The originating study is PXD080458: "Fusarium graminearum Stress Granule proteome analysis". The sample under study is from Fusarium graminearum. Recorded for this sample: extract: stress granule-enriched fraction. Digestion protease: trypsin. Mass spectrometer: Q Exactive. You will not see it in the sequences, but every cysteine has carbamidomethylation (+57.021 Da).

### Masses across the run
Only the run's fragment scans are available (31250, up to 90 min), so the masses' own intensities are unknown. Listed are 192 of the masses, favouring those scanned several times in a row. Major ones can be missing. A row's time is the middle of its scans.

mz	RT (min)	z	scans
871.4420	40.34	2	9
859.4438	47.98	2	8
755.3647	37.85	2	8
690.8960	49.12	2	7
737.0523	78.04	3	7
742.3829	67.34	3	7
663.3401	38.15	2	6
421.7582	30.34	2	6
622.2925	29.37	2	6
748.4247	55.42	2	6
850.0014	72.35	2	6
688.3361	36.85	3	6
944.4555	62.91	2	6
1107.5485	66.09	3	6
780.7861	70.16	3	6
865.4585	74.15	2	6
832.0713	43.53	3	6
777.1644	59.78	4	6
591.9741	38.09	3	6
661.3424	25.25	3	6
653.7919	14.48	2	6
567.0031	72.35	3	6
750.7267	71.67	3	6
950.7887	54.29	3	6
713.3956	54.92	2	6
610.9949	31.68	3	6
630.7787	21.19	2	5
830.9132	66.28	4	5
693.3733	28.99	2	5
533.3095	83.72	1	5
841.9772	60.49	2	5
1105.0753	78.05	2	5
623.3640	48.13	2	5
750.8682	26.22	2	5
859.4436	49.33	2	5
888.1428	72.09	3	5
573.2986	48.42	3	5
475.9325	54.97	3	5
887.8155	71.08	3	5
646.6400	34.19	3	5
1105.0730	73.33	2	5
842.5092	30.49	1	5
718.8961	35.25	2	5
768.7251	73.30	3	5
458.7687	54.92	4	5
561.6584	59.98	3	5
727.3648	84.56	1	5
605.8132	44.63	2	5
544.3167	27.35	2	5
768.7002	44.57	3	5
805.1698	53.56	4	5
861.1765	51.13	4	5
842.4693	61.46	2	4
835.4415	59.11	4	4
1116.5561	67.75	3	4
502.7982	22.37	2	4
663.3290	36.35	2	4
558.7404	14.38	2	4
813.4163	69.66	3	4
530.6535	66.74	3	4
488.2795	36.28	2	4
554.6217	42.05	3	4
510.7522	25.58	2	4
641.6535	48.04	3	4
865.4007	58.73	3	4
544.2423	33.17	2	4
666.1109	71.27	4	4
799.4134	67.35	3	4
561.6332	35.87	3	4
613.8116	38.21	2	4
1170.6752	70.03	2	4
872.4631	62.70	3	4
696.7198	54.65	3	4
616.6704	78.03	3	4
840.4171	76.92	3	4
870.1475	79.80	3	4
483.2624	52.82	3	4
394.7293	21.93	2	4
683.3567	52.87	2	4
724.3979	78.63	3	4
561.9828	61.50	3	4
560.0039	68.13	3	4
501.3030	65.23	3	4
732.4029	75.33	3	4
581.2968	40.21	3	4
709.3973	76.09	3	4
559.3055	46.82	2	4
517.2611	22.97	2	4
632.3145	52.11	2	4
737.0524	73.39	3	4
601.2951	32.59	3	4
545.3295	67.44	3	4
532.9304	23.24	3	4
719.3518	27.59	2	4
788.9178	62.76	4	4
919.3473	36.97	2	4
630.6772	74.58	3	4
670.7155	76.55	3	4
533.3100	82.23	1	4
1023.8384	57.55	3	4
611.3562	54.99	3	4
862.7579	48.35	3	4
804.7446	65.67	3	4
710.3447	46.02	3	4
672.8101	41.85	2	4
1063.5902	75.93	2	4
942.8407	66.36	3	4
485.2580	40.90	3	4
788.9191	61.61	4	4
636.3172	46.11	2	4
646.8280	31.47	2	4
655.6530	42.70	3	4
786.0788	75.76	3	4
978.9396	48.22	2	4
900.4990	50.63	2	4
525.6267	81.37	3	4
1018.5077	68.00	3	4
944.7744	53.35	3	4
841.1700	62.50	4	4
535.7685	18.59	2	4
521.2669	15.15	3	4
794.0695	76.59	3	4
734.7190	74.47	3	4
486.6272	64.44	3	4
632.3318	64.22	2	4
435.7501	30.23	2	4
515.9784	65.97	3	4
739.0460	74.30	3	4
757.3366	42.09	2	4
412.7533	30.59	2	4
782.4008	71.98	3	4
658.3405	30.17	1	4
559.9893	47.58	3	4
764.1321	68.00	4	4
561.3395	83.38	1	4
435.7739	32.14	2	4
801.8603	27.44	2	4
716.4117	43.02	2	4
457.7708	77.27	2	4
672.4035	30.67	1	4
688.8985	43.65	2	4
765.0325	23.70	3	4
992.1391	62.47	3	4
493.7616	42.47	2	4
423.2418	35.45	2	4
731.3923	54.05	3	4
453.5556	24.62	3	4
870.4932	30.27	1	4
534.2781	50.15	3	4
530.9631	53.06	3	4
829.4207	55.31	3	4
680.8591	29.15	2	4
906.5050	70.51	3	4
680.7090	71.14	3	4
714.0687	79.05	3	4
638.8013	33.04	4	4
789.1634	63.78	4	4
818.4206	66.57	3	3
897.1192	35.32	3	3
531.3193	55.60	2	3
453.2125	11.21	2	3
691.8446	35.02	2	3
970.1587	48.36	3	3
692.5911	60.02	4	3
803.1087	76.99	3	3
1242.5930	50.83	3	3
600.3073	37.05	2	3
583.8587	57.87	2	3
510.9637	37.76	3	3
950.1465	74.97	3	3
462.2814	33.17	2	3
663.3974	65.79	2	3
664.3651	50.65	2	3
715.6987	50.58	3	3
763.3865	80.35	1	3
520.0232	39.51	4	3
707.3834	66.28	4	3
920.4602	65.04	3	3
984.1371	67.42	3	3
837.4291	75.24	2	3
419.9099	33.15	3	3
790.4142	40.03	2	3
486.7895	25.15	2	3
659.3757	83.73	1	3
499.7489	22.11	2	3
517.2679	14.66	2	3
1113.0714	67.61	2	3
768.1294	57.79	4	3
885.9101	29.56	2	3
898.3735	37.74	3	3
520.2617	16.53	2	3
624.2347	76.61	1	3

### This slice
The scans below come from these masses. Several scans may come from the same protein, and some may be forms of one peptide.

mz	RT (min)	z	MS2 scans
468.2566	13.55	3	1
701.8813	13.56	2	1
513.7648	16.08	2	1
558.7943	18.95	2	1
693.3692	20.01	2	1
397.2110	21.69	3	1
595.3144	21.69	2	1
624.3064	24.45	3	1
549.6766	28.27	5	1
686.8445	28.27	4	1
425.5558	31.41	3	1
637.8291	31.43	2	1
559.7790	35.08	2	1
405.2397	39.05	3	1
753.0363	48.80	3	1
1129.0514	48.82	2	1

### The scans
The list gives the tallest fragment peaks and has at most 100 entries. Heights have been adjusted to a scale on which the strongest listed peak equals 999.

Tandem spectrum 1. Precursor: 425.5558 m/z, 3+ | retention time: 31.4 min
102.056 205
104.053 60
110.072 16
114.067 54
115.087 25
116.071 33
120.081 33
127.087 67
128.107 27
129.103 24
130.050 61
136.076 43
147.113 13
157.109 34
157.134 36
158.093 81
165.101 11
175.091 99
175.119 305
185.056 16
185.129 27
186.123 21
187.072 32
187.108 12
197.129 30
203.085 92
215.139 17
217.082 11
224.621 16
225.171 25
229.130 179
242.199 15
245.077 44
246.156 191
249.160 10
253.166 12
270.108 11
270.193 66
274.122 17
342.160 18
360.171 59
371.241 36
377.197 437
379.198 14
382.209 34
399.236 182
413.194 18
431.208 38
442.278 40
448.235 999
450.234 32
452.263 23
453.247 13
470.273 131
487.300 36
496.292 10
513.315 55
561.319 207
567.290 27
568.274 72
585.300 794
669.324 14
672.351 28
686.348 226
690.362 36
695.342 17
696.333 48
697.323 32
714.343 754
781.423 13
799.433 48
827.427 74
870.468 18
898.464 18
Peak labels:
175.119 → y1
246.156 → y2
377.197 → y3
448.235 → y4
224.621 → y4(2+)
561.319 → y5
690.362 → y6
270.193 → b2
399.236 → b3
470.273 → b4
585.300 → b5
714.343 → b6
827.427 → b7
898.464 → b8
157.109 → y1-H2O
158.093 → y1-NH3
229.130 → y2-NH3
360.171 → y3-NH3
431.208 → y4-NH3
672.351 → y6-H2O
253.166 → b2-NH3
127.087 → b2-NH3(2+)
382.209 → b3-NH3
452.263 → b4-H2O
453.247 → b4-NH3
567.290 → b5-H2O
568.274 → b5-NH3
696.333 → b6-H2O
697.323 → b6-NH3
242.199 → a2
371.241 → a3
442.278 → a4
686.348 → a6
799.433 → a7
870.468 → a8
157.134 → internal LA-CO
175.091 → internal AM-CO
185.129 → internal LA
187.072 → internal AD
203.085 → internal AM
217.082 → internal DE-CO
245.077 → internal DE
274.122 → internal AMA
102.056 → E immonium
104.053 → M immonium
Best candidate: RLEADELAMAR
Probability: 99%

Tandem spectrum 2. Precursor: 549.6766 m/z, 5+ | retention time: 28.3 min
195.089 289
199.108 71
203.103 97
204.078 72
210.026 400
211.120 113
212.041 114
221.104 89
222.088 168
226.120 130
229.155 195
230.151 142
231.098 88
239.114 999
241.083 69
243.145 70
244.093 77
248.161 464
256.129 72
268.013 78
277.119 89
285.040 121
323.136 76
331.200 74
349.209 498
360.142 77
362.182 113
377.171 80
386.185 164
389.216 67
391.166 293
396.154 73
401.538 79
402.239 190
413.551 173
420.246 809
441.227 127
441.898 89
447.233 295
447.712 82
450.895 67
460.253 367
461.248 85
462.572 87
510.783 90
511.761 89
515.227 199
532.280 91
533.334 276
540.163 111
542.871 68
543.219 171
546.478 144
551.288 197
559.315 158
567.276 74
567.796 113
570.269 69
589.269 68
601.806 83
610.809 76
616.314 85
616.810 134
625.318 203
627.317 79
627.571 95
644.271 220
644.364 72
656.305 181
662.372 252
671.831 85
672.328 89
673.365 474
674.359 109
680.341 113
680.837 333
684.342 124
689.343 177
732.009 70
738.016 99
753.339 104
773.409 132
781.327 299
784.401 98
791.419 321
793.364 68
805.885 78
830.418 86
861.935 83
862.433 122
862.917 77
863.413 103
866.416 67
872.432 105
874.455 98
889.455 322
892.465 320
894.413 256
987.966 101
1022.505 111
Peak labels:
248.161 → y2
349.209 → y3
420.246 → y4
533.334 → y5
662.372 → y6
791.419 → y7
892.465 → y8
510.783 → y9(2+)
625.318 → y11(2+)
689.343 → y12(2+)
861.935 → y15(2+)
239.114 → b2
386.185 → b3
515.227 → b4
644.271 → b5
781.327 → b6
391.166 → b6(2+)
894.413 → b7
447.712 → b7(2+)
1022.505 → b8
511.761 → b8(2+)
610.809 → b10(2+)
684.342 → b11(2+)
805.885 → b13(2+)
862.917 → b14(2+)
738.016 → b18(3+)
230.151 → y2-H2O
331.200 → y3-H2O
402.239 → y4-H2O
644.364 → y6-H2O
773.409 → y7-H2O
874.455 → y8-H2O
616.314 → y11-H2O(2+)
616.810 → y11-NH3(2+)
680.341 → y12-H2O(2+)
680.837 → y12-NH3(2+)
221.104 → b2-H2O
601.806 → b10-H2O(2+)
211.120 → a2
866.416 → a7
199.108 → internal PT
203.103 → internal TT
231.098 → internal TE
243.145 → internal NK
244.093 → internal QD
277.119 → internal FE
360.142 → internal TEE
396.154 → internal EEH
543.219 → internal HFEE
862.433 → y15(2+) isotope
863.413 → b14(2+) isotope
Best candidate: THFEEHIKPTFQDNKTEEIATTK
Probability: 99%

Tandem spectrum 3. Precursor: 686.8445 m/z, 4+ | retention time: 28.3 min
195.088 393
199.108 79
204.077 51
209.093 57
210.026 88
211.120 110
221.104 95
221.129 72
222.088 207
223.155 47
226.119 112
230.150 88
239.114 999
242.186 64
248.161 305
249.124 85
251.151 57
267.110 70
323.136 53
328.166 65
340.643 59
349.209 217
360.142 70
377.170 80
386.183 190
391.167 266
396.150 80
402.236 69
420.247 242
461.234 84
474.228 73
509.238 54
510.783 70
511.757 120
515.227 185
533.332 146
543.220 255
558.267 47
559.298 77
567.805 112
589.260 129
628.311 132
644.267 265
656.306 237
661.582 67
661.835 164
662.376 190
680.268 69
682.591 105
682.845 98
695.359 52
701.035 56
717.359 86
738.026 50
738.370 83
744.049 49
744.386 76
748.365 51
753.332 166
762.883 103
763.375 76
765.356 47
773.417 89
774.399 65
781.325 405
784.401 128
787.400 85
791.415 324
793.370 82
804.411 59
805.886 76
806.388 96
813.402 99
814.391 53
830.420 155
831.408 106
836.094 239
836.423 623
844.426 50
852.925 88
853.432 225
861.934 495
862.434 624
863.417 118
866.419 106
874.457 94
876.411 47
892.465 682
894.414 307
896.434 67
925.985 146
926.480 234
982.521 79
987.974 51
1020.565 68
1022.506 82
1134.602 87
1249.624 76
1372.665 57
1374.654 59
Same neutral mass as scan 2, at another charge and at about the same time. The peaks in common include scan 2's y3, y4, y5, y6, y7, y8, y9(2+) and y15(2+).
Peak labels:
248.161 → y2
349.209 → y3
420.247 → y4
533.332 → y5
662.376 → y6
791.415 → y7
892.465 → y8
1020.565 → y9
510.783 → y9(2+)
1134.602 → y10
567.805 → y10(2+)
1249.624 → y11
762.883 → y13(2+)
813.402 → y14(2+)
861.934 → y15(2+)
925.985 → y16(2+)
982.521 → y17(2+)
701.035 → y18(3+)
744.049 → y19(3+)
836.094 → y21(3+)
661.582 → y22(4+)
239.114 → b2
386.183 → b3
515.227 → b4
644.267 → b5
781.325 → b6
391.167 → b6(2+)
894.414 → b7
1022.506 → b8
511.757 → b8(2+)
748.365 → b12(2+)
805.886 → b13(2+)
230.150 → y2-H2O
402.236 → y4-H2O
874.457 → y8-H2O
852.925 → y15-H2O(2+)
221.104 → b2-H2O
211.120 → a2
753.332 → a6
866.419 → a7
682.591 → parent-NH3(4+)
199.108 → internal PT
221.129 → internal TF-CO
223.155 → internal HI-CO
242.186 → internal IK
249.124 → internal TF
251.151 → internal HI
267.110 → internal EH
360.142 → internal TEE
396.150 → internal EEH
509.238 → internal EEHI
543.220 → internal HFEE
589.260 → internal PTFQD
661.835 → y22(4+) isotope
682.845 → parent-NH3(4+) isotope
744.386 → y19(3+) isotope
806.388 → b13(2+) isotope
836.423 → y21(3+) isotope
862.434 → y15(2+) isotope
926.480 → y16(2+) isotope
Best candidate: THFEEHIKPTFQDNKTEEIATTK
Probability: 99%

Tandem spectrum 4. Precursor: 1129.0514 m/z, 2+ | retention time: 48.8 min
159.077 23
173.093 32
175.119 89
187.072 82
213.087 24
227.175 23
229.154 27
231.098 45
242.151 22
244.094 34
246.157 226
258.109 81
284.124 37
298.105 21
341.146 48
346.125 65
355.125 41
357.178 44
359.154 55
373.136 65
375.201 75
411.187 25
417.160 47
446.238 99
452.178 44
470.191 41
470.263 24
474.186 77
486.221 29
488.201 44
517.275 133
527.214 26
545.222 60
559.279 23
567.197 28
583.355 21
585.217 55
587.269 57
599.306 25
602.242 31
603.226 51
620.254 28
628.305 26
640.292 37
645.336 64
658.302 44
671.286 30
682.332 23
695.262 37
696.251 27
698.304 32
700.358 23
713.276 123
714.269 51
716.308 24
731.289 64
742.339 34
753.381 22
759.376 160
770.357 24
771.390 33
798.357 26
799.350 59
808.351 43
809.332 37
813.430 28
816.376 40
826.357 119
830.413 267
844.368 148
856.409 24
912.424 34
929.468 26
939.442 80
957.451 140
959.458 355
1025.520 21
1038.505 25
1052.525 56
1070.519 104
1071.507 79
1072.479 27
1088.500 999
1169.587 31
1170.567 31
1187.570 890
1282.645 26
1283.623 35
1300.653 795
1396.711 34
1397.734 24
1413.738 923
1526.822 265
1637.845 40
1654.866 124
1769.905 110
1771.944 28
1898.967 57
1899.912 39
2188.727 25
Peak labels:
175.119 → y1
246.157 → y2
375.201 → y3
446.238 → y4
517.275 → y5
645.336 → y6
759.376 → y7
830.413 → y8
959.458 → y9
1088.500 → y10
1187.570 → y11
1300.653 → y12
1413.738 → y13
1526.822 → y14
1654.866 → y15
1769.905 → y16
1898.967 → y17
187.072 → b2
258.109 → b3
359.154 → b4
488.201 → b5
603.226 → b6
731.289 → b7
844.368 → b8
957.451 → b9
628.305 → y6-NH3
1282.645 → y12-H2O
1283.623 → y12-NH3
1396.711 → y13-NH3
1637.845 → y15-NH3
341.146 → b4-H2O
470.191 → b5-H2O
585.217 → b6-H2O
713.276 → b7-H2O
714.269 → b7-NH3
826.357 → b8-H2O
939.442 → b9-H2O
1052.525 → b10-H2O
159.077 → a2
816.376 → a8
173.093 → internal AT
213.087 → internal TE-H2O
227.175 → internal IL
231.098 → internal TE
242.151 → internal QI
244.094 → internal DQ
346.125 → internal TED
355.125 → internal EDQ-H2O
357.178 → internal DQI
373.136 → internal EDQ
417.160 → internal ATED
470.263 → internal DQIL
474.186 → internal TEDQ
486.221 → internal EDQI
Best candidate: GEATEDQILLVEEANQAAEAR
Probability: 99%

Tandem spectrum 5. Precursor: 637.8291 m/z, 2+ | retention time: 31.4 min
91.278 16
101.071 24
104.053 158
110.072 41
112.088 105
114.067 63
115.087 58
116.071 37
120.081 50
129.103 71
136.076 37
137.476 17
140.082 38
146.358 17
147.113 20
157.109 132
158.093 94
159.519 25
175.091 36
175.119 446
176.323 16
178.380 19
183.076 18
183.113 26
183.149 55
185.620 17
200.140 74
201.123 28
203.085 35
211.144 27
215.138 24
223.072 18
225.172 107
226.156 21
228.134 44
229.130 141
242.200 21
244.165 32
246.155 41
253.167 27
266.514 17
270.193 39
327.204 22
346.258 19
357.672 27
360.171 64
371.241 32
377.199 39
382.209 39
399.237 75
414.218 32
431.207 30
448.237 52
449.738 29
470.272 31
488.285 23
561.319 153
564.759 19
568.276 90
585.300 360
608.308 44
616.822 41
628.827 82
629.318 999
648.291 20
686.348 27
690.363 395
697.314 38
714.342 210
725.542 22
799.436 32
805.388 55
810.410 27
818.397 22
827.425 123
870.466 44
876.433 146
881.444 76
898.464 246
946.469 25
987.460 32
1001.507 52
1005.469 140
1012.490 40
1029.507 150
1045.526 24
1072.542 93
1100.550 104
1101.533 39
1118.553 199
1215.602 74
Same neutral mass as scan 1, at another charge and at about the same time. Recurring here: scan 1's b7, b8, y1, y2, y3, y4, y5 and y6.
Peak labels:
175.119 → y1
246.155 → y2
377.199 → y3
448.237 → y4
561.319 → y5
690.363 → y6
805.388 → y7
876.433 → y8
1005.469 → y9
1118.553 → y10
270.193 → b2
399.237 → b3
470.272 → b4
585.300 → b5
714.342 → b6
357.672 → b6(2+)
827.425 → b7
414.218 → b7(2+)
898.464 → b8
449.738 → b8(2+)
1029.507 → b9
1100.550 → b10
157.109 → y1-H2O
158.093 → y1-NH3
229.130 → y2-NH3
360.171 → y3-NH3
431.207 → y4-NH3
987.460 → y9-H2O
1101.533 → y10-NH3
253.167 → b2-NH3
382.209 → b3-NH3
568.276 → b5-NH3
697.314 → b6-NH3
810.410 → b7-NH3
881.444 → b8-NH3
242.200 → a2
371.241 → a3
686.348 → a6
799.436 → a7
870.466 → a8
1001.507 → a9
1072.542 → a10
628.827 → parent-H2O(2+)
629.318 → parent-NH3(2+)
175.091 → internal AM-CO
203.085 → internal AM
104.053 → M immonium
112.088 → R-NH3 immonium
Best candidate: RLEADELAMAR
Probability: 99%

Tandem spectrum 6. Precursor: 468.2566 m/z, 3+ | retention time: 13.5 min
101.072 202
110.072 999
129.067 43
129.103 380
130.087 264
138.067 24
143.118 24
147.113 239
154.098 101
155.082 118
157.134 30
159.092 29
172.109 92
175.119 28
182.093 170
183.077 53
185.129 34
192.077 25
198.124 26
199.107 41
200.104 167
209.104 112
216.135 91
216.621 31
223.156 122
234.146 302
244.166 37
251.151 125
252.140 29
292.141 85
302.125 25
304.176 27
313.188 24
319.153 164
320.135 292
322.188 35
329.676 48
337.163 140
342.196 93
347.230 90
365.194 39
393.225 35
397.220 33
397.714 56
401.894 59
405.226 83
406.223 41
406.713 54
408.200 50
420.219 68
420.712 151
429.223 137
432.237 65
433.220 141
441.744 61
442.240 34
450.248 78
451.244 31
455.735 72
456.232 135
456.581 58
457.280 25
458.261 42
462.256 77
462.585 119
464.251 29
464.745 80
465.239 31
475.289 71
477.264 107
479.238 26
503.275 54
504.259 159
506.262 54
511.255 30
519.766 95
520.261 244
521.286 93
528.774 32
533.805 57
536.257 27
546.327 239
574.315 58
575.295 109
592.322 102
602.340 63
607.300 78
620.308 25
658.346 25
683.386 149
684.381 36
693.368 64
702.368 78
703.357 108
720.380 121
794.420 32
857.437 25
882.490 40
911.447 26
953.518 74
Peak labels:
147.113 → y1
234.146 → y2
347.230 → y3
475.289 → y4
546.327 → y5
683.386 → y6
342.196 → y6(2+)
406.223 → y7(2+)
882.490 → y8
441.744 → y8(2+)
953.518 → y9
477.264 → y9(2+)
533.805 → y10(2+)
602.340 → y11(2+)
401.894 → y11(3+)
200.104 → b2
337.163 → b3
450.248 → b4
521.286 → b5
592.322 → b6
720.380 → b7
857.437 → b8
429.223 → b8(2+)
464.745 → b9(2+)
528.774 → b10(2+)
129.103 → y1-H2O
130.087 → y1-NH3
216.135 → y2-H2O
457.280 → y4-H2O
458.261 → y4-NH3
794.420 → y7-NH3
397.220 → y7-H2O(2+)
397.714 → y7-NH3(2+)
182.093 → b2-H2O
183.077 → b2-NH3
319.153 → b3-H2O
320.135 → b3-NH3
432.237 → b4-H2O
433.220 → b4-NH3
216.621 → b4-H2O(2+)
503.275 → b5-H2O
504.259 → b5-NH3
252.140 → b5-H2O(2+)
574.315 → b6-H2O
575.295 → b6-NH3
702.368 → b7-H2O
703.357 → b7-NH3
420.219 → b8-H2O(2+)
420.712 → b8-NH3(2+)
911.447 → b9-NH3
455.735 → b9-H2O(2+)
456.232 → b9-NH3(2+)
519.766 → b10-H2O(2+)
520.261 → b10-NH3(2+)
101.072 → a1
172.109 → a2
462.256 → parent-H2O(3+)
462.585 → parent-NH3(3+)
157.134 → internal LA-CO
185.129 → internal LA
209.104 → internal AH
223.156 → internal HL-CO
251.151 → internal HL
313.188 → internal AQI
322.188 → internal AHL
393.225 → internal AHLA
408.200 → internal AAQH
110.072 → H immonium
Best candidate: QAHLAAQHAQISK
Probability: 99%

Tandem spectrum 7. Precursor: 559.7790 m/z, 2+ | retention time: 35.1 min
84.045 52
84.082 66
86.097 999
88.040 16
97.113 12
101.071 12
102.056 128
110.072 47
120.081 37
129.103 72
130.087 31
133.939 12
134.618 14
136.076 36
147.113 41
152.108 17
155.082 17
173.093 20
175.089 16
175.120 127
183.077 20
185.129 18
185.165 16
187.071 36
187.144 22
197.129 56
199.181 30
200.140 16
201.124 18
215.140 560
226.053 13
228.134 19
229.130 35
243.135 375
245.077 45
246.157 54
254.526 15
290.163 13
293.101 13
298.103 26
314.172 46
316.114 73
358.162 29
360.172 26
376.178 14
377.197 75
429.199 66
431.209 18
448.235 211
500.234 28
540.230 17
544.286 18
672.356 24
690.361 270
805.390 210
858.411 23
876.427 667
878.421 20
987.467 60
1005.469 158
Relative to scan 5, the neutral mass is about 156.10 Da lighter. Recurring here: that scan's y1, y2, y3, y4, y6, y7, y8 and y9. Shifted by that mass: scan 5's b3 to 243.135 (b2 here), b4 to 314.172 (b3 here), b5 to 429.199 (b4 here).
Peak labels:
175.120 → y1
246.157 → y2
377.197 → y3
448.235 → y4
690.361 → y6
805.390 → y7
876.427 → y8
1005.469 → y9
243.135 → b2
314.172 → b3
429.199 → b4
229.130 → y2-NH3
360.172 → y3-NH3
431.209 → y4-NH3
672.356 → y6-H2O
858.411 → y8-H2O
987.467 → y9-H2O
540.230 → b5-H2O
215.140 → a2
185.129 → internal LA
187.071 → internal AD
245.077 → internal DE
298.103 → internal EAD-H2O
316.114 → internal EAD
358.162 → internal DEL
84.045 → E-H2O immonium
86.097 → L/I immonium
88.040 → D immonium
102.056 → E immonium
Best candidate: LEADELAMAR
Probability: 99%

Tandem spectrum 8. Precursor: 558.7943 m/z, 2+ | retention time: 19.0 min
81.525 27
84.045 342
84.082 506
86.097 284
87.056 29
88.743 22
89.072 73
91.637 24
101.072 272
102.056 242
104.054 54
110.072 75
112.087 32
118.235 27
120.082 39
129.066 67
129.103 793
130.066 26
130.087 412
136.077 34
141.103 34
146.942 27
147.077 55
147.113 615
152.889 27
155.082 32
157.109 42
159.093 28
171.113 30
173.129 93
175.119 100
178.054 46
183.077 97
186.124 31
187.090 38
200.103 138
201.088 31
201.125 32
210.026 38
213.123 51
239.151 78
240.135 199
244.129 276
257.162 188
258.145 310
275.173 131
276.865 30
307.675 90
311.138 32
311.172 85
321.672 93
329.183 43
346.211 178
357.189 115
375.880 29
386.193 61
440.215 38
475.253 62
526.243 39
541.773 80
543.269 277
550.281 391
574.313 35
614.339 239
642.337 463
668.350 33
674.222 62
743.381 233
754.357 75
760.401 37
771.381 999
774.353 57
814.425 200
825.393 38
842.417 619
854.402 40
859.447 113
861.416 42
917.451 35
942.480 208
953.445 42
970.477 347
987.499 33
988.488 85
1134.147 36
Peak labels:
147.113 → y1
275.173 → y2
346.211 → y3
475.253 → y4
760.401 → y6
357.189 → b3
543.269 → b4
642.337 → b5
321.672 → b5(2+)
771.381 → b6
386.193 → b6(2+)
842.417 → b7
970.477 → b8
129.103 → y1-H2O
130.087 → y1-NH3
257.162 → y2-H2O
258.145 → y2-NH3
329.183 → y3-NH3
743.381 → y6-NH3
526.243 → b4-NH3
754.357 → b6-NH3
825.393 → b7-NH3
953.445 → b8-NH3
614.339 → a5
814.425 → a7
942.480 → a8
550.281 → parent-NH3(2+)
183.077 → internal AE-H2O
200.103 → internal AQ
201.088 → internal AE
84.045 → E-H2O immonium
84.082 → K-NH3 immonium
101.072 → Q immonium
102.056 → E immonium
112.087 → R-NH3 immonium
159.093 → W immonium
Best candidate: RAEWVEAQK
Probability: 99%

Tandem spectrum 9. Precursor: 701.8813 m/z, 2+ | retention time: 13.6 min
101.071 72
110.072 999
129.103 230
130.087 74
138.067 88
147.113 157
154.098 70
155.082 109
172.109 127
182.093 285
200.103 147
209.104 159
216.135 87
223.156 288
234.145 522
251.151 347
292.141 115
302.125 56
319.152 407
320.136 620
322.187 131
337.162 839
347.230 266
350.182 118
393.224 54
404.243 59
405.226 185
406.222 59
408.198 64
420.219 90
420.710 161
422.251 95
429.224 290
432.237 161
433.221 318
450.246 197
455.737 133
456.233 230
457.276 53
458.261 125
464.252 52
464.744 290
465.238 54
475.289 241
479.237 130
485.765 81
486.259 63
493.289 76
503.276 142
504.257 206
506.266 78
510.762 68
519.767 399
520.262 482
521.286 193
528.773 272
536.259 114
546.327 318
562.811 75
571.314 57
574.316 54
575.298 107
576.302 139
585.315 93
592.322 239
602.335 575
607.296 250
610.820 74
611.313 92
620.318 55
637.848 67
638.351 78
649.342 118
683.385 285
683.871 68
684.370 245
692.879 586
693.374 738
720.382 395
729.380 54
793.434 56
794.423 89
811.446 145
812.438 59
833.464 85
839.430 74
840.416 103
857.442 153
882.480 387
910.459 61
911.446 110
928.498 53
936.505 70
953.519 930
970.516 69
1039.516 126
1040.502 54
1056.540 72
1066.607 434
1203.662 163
Same neutral mass as scan 6, at another charge and at about the same time. Recurring here: that scan's y3, y4, y5, y6, y7(2+), y8, y9 and y11(2+).
Peak labels:
147.113 → y1
234.145 → y2
347.230 → y3
475.289 → y4
546.327 → y5
683.385 → y6
811.446 → y7
406.222 → y7(2+)
882.480 → y8
953.519 → y9
1066.607 → y10
1203.662 → y11
602.335 → y11(2+)
637.848 → y12(2+)
200.103 → b2
337.162 → b3
450.246 → b4
521.286 → b5
592.322 → b6
720.382 → b7
857.442 → b8
429.224 → b8(2+)
464.744 → b9(2+)
1056.540 → b10
528.773 → b10(2+)
585.315 → b11(2+)
129.103 → y1-H2O
130.087 → y1-NH3
216.135 → y2-H2O
457.276 → y4-H2O
458.261 → y4-NH3
793.434 → y7-H2O
794.423 → y7-NH3
182.093 → b2-H2O
319.152 → b3-H2O
320.136 → b3-NH3
432.237 → b4-H2O
433.221 → b4-NH3
503.276 → b5-H2O
504.257 → b5-NH3
574.316 → b6-H2O
575.298 → b6-NH3
839.430 → b8-H2O
840.416 → b8-NH3
420.219 → b8-H2O(2+)
420.710 → b8-NH3(2+)
910.459 → b9-H2O
911.446 → b9-NH3
455.737 → b9-H2O(2+)
456.233 → b9-NH3(2+)
1039.516 → b10-NH3
519.767 → b10-H2O(2+)
520.262 → b10-NH3(2+)
576.302 → b11-H2O(2+)
620.318 → b12-NH3(2+)
101.071 → a1
172.109 → a2
422.251 → a4
493.289 → a5
692.879 → parent-H2O(2+)
693.374 → parent-NH3(2+)
209.104 → internal AH
223.156 → internal HL-CO
251.151 → internal HL
322.187 → internal AHL
393.224 → internal AHLA
408.198 → internal AAQH
110.072 → H immonium
638.351 → y12(2+) isotope
Best candidate: QAHLAAQHAQISK
Probability: 99%

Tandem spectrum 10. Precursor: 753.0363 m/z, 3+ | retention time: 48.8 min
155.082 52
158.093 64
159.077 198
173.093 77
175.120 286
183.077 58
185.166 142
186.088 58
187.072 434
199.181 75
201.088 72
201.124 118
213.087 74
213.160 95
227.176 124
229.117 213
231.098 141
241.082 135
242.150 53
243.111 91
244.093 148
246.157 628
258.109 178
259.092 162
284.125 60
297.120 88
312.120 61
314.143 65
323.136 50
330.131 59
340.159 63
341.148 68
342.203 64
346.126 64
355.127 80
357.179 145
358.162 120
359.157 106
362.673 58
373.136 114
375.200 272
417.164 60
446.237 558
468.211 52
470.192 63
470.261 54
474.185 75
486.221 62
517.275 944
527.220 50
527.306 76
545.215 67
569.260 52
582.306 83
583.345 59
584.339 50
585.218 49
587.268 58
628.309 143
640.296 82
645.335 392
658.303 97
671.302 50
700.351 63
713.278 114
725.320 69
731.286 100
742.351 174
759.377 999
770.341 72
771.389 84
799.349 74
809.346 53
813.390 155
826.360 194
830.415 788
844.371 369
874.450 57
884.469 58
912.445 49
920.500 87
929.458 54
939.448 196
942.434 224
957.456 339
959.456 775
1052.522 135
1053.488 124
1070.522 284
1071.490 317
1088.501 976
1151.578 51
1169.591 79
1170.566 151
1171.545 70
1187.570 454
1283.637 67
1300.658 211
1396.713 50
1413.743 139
The same neutral mass as scan 4, in a different charge state and at about the same time. The peaks in common include scan 4's y6, y7, y8, y9, y10, y11, y12 and y13.
Peak labels:
175.120 → y1
246.157 → y2
375.200 → y3
446.237 → y4
517.275 → y5
645.335 → y6
759.377 → y7
830.415 → y8
959.456 → y9
1088.501 → y10
1187.570 → y11
1300.658 → y12
1413.743 → y13
187.072 → b2
258.109 → b3
359.157 → b4
731.286 → b7
844.371 → b8
957.456 → b9
158.093 → y1-NH3
628.309 → y6-NH3
742.351 → y7-NH3
813.390 → y8-NH3
942.434 → y9-NH3
1283.637 → y12-NH3
1396.713 → y13-NH3
341.148 → b4-H2O
470.192 → b5-H2O
585.218 → b6-H2O
713.278 → b7-H2O
826.360 → b8-H2O
939.448 → b9-H2O
1052.522 → b10-H2O
159.077 → a2
929.458 → a9
155.082 → internal AT-H2O
173.093 → internal AT
183.077 → internal EA-H2O
185.166 → internal LV-CO
186.088 → internal AN
199.181 → internal IL-CO
201.088 → internal EA
201.124 → internal VE-CO
213.087 → internal TE-H2O
213.160 → internal LV
227.176 → internal IL
229.117 → internal VE
231.098 → internal TE
241.082 → internal EE-H2O
242.150 → internal QI
243.111 → internal NQ
244.093 → internal DQ
259.092 → internal EE
312.120 → internal EEA-H2O
330.131 → internal EEA
342.203 → internal LVE
346.126 → internal TED
355.127 → internal EDQ-H2O
357.179 → internal DQI
358.162 → internal VEE
373.136 → internal EDQ
417.164 → internal ATED
470.261 → internal DQIL
474.185 → internal TEDQ
486.221 → internal EDQI
Best candidate: GEATEDQILLVEEANQAAEAR
Probability: 99%

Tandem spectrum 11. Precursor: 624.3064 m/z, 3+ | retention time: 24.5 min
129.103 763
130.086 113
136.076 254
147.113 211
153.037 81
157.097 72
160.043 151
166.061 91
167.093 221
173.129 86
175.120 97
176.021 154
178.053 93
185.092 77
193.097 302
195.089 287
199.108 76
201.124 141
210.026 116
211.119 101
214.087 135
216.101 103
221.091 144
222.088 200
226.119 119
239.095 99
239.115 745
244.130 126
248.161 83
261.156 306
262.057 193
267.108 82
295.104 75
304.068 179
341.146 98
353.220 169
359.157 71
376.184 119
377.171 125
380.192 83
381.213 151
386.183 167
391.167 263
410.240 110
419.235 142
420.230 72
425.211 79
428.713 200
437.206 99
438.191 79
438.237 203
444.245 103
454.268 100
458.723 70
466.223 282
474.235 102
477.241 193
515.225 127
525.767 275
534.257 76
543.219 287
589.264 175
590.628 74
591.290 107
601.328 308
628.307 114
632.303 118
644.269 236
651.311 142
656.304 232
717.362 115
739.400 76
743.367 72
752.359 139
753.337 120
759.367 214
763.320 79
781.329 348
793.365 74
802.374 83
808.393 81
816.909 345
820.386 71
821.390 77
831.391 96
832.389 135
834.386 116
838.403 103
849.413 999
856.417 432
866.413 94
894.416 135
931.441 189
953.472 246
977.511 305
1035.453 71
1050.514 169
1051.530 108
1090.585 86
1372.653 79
Relative to scan 2, this peptide measures about 873.45 Da lighter. Shared peaks include scan 2's b2, b3, b4, b5, b6, b6(2+) and b7. Shifted by that mass, divided by the ion's charge: scan 2's y15(2+) to 425.211 (y7(2+) here).
Peak labels:
147.113 → y1
261.156 → y2
376.184 → y3
651.311 → y5
752.359 → y6
849.413 → y7
425.211 → y7(2+)
977.511 → y8
1090.585 → y9
743.367 → y12(2+)
816.909 → y13(2+)
590.628 → y14(3+)
239.115 → b2
386.183 → b3
515.225 → b4
644.269 → b5
781.329 → b6
391.167 → b6(2+)
894.416 → b7
129.103 → y1-H2O
130.086 → y1-NH3
244.130 → y2-NH3
359.157 → y3-NH3
832.389 → y7-NH3
808.393 → y13-NH3(2+)
763.320 → b6-H2O
211.119 → a2
753.337 → a6
866.413 → a7
380.192 → internal EHI
474.235 → internal PTFQ
543.219 → internal HFEE
589.264 → internal PTFQD
Best candidate: THFEEHIKPTFQDNK
Probability: 99%

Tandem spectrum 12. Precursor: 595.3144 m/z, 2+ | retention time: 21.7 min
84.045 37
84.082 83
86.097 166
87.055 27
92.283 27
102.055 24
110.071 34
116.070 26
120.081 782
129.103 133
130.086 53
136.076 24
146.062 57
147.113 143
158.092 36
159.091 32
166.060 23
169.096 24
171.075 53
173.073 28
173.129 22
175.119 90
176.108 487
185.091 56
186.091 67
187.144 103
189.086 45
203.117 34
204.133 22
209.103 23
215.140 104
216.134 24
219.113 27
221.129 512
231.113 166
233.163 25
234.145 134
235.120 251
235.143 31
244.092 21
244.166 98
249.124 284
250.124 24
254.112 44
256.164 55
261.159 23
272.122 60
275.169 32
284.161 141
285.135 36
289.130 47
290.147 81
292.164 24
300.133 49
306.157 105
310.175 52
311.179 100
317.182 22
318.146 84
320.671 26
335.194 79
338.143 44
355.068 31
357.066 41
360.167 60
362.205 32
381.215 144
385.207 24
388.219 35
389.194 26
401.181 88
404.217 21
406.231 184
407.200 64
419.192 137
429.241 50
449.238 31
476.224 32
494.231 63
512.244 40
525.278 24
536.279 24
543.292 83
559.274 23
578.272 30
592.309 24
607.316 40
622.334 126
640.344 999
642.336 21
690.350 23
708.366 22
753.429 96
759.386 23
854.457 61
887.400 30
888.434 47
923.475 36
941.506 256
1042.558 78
Peak labels:
147.113 → y1
234.145 → y2
335.194 → y3
406.231 → y4
543.292 → y5
640.344 → y6
320.671 → y6(2+)
753.429 → y7
941.506 → y9
1042.558 → y10
249.124 → b2
129.103 → y1-H2O
130.086 → y1-NH3
216.134 → y2-H2O
317.182 → y3-H2O
388.219 → y4-H2O
525.278 → y5-H2O
622.334 → y6-H2O
231.113 → b2-H2O
318.146 → b3-H2O
419.192 → b4-H2O
221.129 → a2
171.075 → internal TS-H2O
187.144 → internal TI-CO
189.086 → internal TS
209.103 → internal HA
215.140 → internal TI
235.120 → internal PH
306.157 → internal PHA
84.082 → K-NH3 immonium
86.097 → L/I immonium
110.071 → H immonium
120.081 → F immonium
Best candidate: FTSTIPHATSK
Probability: 99%

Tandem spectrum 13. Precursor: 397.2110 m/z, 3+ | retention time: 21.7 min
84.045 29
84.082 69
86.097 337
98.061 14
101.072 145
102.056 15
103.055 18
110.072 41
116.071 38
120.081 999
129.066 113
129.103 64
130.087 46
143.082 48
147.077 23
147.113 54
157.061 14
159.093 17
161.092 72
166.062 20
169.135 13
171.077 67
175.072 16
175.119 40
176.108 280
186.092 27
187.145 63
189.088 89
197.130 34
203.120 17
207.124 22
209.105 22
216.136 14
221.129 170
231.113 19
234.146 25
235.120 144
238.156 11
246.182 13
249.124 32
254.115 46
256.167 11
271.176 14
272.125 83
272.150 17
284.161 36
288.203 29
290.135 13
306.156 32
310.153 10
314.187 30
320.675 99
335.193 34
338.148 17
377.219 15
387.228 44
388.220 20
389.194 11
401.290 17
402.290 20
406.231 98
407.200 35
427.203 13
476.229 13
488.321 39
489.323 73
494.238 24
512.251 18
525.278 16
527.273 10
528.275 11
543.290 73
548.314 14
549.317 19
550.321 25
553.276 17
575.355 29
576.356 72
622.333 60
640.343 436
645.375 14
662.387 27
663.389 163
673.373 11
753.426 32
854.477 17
The same neutral mass as scan 12, at another charge and at about the same time. Shared peaks include scan 12's y1, y2, y3, y4, y5, y6, y6(2+) and y7.
Peak labels:
147.113 → y1
234.146 → y2
335.193 → y3
406.231 → y4
543.290 → y5
272.150 → y5(2+)
640.343 → y6
320.675 → y6(2+)
753.426 → y7
377.219 → y7(2+)
854.477 → y8
249.124 → b2
129.103 → y1-H2O
130.087 → y1-NH3
216.136 → y2-H2O
159.093 → y3-H2O(2+)
388.220 → y4-H2O
525.278 → y5-H2O
622.333 → y6-H2O
231.113 → b2-H2O
221.129 → a2
161.092 → internal TS-CO
171.077 → internal TS-H2O
189.088 → internal TS
207.124 → internal PH-CO
209.105 → internal HA
235.120 → internal PH
272.125 → internal TST-H2O
290.135 → internal TST
306.156 → internal PHA
310.153 → internal HAT
494.238 → internal PHATS
84.082 → K-NH3 immonium
86.097 → L/I immonium
110.072 → H immonium
120.081 → F immonium
Best candidate: FTSTIPHATSK
Probability: 99%

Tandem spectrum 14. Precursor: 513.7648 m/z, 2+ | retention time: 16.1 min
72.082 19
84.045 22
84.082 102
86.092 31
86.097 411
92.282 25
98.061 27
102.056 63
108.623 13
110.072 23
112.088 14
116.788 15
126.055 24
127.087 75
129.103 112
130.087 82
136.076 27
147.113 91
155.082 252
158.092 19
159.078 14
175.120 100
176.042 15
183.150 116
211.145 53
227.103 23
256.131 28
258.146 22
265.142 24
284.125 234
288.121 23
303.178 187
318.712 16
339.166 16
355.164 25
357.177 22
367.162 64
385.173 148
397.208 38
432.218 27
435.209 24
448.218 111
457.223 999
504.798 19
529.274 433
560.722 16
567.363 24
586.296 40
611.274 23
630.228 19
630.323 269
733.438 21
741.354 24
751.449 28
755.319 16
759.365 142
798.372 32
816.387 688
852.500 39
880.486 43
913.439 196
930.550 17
Peak labels:
175.120 → y1
303.178 → y2
432.218 → y3
529.274 → y4
265.142 → y4(2+)
630.323 → y5
759.365 → y6
816.387 → y7
913.439 → y8
457.223 → y8(2+)
211.145 → b2
397.208 → b4
158.092 → y1-NH3
741.354 → y6-H2O
798.372 → y7-H2O
448.218 → y8-H2O(2+)
183.150 → a2
127.087 → internal PG-CO
155.082 → internal PG
227.103 → internal PE
284.125 → internal PGE
288.121 → internal GET
355.164 → internal PEQ
385.173 → internal PGET
84.045 → E-H2O immonium
86.097 → L/I immonium
102.056 → E immonium
112.088 → R-NH3 immonium
Best candidate: IPGETPEQR
Probability: 99%

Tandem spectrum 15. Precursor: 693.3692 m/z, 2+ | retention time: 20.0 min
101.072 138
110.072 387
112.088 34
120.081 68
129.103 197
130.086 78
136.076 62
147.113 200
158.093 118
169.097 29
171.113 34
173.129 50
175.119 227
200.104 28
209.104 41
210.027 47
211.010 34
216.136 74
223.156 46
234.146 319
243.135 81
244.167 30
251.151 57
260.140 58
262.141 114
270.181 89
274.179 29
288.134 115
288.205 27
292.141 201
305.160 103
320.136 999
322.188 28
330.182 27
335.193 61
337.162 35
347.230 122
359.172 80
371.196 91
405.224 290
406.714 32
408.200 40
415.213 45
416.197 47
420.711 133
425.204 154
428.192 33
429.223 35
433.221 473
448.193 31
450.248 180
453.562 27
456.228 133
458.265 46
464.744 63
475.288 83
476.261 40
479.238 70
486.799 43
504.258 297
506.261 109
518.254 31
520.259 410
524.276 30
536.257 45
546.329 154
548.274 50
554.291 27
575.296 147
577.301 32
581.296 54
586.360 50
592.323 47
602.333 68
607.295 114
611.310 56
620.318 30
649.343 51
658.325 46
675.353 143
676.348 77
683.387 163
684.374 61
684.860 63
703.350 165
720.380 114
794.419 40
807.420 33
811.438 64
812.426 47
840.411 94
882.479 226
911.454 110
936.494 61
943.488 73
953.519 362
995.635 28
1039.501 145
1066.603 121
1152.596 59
Relative to scan 6, this peptide measures about 17.02 Da lighter. The peaks in common include scan 6's y2, y3, y4, y5, y6, y8, y9 and y11(2+). Shifted by that mass: scan 6's b3 to 320.136, b4 to 433.221, b5 to 504.258, b6 to 575.296, b7 to 703.350.
Peak labels:
147.113 → y1
234.146 → y2
347.230 → y3
475.288 → y4
546.329 → y5
683.387 → y6
811.438 → y7
882.479 → y8
953.519 → y9
1066.603 → y10
602.333 → y11(2+)
320.136 → b3
433.221 → b4
504.258 → b5
575.296 → b6
703.350 → b7
840.411 → b8
420.711 → b8(2+)
911.454 → b9
456.228 → b9(2+)
1039.501 → b10
520.259 → b10(2+)
1152.596 → b11
620.318 → b12(2+)
129.103 → y1-H2O
130.086 → y1-NH3
216.136 → y2-H2O
458.265 → y4-NH3
794.419 → y7-NH3
936.494 → y9-NH3
415.213 → b4-H2O
416.197 → b4-NH3
611.310 → b12-H2O(2+)
292.141 → a3
405.224 → a4
476.261 → a5
684.860 → parent-NH3(2+)
200.104 → internal AQ
209.104 → internal AH
223.156 → internal HL-CO
251.151 → internal HL
322.188 → internal AHL
337.162 → internal AQH
408.200 → internal AAQH
450.248 → internal HAQI
101.072 → Q immonium
110.072 → H immonium
Best candidate: (pyro)-QAHLAAQHAQISK
Probability: 99%

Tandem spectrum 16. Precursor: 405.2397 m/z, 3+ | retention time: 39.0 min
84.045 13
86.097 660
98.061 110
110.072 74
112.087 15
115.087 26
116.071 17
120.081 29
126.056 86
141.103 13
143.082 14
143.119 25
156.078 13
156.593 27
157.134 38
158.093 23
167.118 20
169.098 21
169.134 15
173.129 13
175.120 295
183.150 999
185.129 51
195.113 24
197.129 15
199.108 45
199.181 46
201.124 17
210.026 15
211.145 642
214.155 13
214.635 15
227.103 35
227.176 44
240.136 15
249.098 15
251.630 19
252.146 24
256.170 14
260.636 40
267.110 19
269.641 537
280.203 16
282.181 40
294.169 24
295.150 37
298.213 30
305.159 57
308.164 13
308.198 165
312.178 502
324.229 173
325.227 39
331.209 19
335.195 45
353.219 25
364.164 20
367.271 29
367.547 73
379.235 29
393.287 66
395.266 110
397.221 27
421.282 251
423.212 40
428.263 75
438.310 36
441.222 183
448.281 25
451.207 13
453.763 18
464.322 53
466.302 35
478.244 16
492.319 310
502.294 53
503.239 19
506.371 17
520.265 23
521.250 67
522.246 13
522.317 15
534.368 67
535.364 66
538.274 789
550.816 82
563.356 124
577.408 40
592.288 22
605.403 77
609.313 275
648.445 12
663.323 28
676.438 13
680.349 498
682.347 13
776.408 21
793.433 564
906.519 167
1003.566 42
Peak labels:
175.120 → y1
312.178 → y2
156.593 → y2(2+)
441.222 → y3
538.274 → y4
269.641 → y4(2+)
609.313 → y5
305.159 → y5(2+)
680.349 → y6
793.433 → y7
397.221 → y7(2+)
906.519 → y8
453.763 → y8(2+)
1003.566 → y9
502.294 → y9(2+)
335.195 → y9(3+)
550.816 → y10(2+)
367.547 → y10(3+)
211.145 → b2
308.198 → b3
421.282 → b4
534.368 → b5
605.403 → b6
676.438 → b7
158.093 → y1-NH3
294.169 → y2-H2O
295.150 → y2-NH3
423.212 → y3-H2O
520.265 → y4-H2O
521.250 → y4-NH3
260.636 → y4-H2O(2+)
592.288 → y5-NH3
663.323 → y6-NH3
776.408 → y7-NH3
183.150 → a2
280.203 → a3
393.287 → a4
506.371 → a5
577.408 → a6
648.445 → a7
115.087 → internal AA-CO
141.103 → internal AP-CO
143.082 → internal AA
157.134 → internal LA-CO
167.118 → internal PP-CO
169.098 → internal AP
185.129 → internal LA
195.113 → internal PP
199.108 → internal PE-CO
199.181 → internal LL-CO
227.103 → internal PE
227.176 → internal LL
240.136 → internal AAP
249.098 → internal EH-H2O
267.110 → internal EH
298.213 → internal LLA
324.229 → internal PLL
353.219 → internal LAAP
364.164 → internal PEH
395.266 → internal PLLA
466.302 → internal PLLAA
492.319 → internal PPLLA
563.356 → internal PPLLAA
84.045 → E-H2O immonium
86.097 → L/I immonium
110.072 → H immonium
112.087 → R-NH3 immonium
Best candidate: LPPLLAAPEHR
Probability: 99%

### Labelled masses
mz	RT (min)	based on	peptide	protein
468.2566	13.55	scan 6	QAHLAAQHAQISK	Cytochrome oxidase c assembly domain-containing protein (A0A4U9F0P1)
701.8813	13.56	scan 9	QAHLAAQHAQISK	Cytochrome oxidase c assembly domain-containing protein (A0A4U9F0P1)
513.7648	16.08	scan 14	IPGETPEQR	Cytochrome oxidase c assembly domain-containing protein (A0A4U9F0P1)
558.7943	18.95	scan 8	RAEWVEAQK	Cytochrome oxidase c assembly domain-containing protein (A0A4U9F0P1)
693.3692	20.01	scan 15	(pyro)-QAHLAAQHAQISK	Cytochrome oxidase c assembly domain-containing protein (A0A4U9F0P1)
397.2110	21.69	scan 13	FTSTIPHATSK	Cytochrome oxidase c assembly domain-containing protein (A0A4U9F0P1)
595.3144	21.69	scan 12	FTSTIPHATSK	Cytochrome oxidase c assembly domain-containing protein (A0A4U9F0P1)
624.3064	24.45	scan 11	THFEEHIKPTFQDNK	Cytochrome oxidase c assembly domain-containing protein (A0A4U9F0P1)
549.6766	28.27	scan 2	THFEEHIKPTFQDNKTEEIATTK	Cytochrome oxidase c assembly domain-containing protein (A0A4U9F0P1)
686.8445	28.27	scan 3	THFEEHIKPTFQDNKTEEIATTK	Cytochrome oxidase c assembly domain-containing protein (A0A4U9F0P1)
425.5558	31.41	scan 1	RLEADELAMAR	Cytochrome oxidase c assembly domain-containing protein (A0A4U9F0P1)
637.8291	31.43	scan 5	RLEADELAMAR	Cytochrome oxidase c assembly domain-containing protein (A0A4U9F0P1)
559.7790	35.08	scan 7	LEADELAMAR	Cytochrome oxidase c assembly domain-containing protein (A0A4U9F0P1)
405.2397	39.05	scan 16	LPPLLAAPEHR	Cytochrome oxidase c assembly domain-containing protein (A0A4U9F0P1)
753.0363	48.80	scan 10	GEATEDQILLVEEANQAAEAR	Cytochrome oxidase c assembly domain-containing protein (A0A4U9F0P1)
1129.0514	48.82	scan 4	GEATEDQILLVEEANQAAEAR	Cytochrome oxidase c assembly domain-containing protein (A0A4U9F0P1)

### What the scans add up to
- Scans 1, 2, 3, 4, 5, 6, 7, 8, 9, 10, 11, 12, 13, 14, 15 and 16: 10 peptides of Cytochrome oxidase c assembly domain-containing protein (FUG_LOCUS831, A0A4U9F0P1, Gibberella zeae). These scans cover residues 16-26, 34-42, 48-60, 109-128, 134-154 and 158-191 of its 278 residues.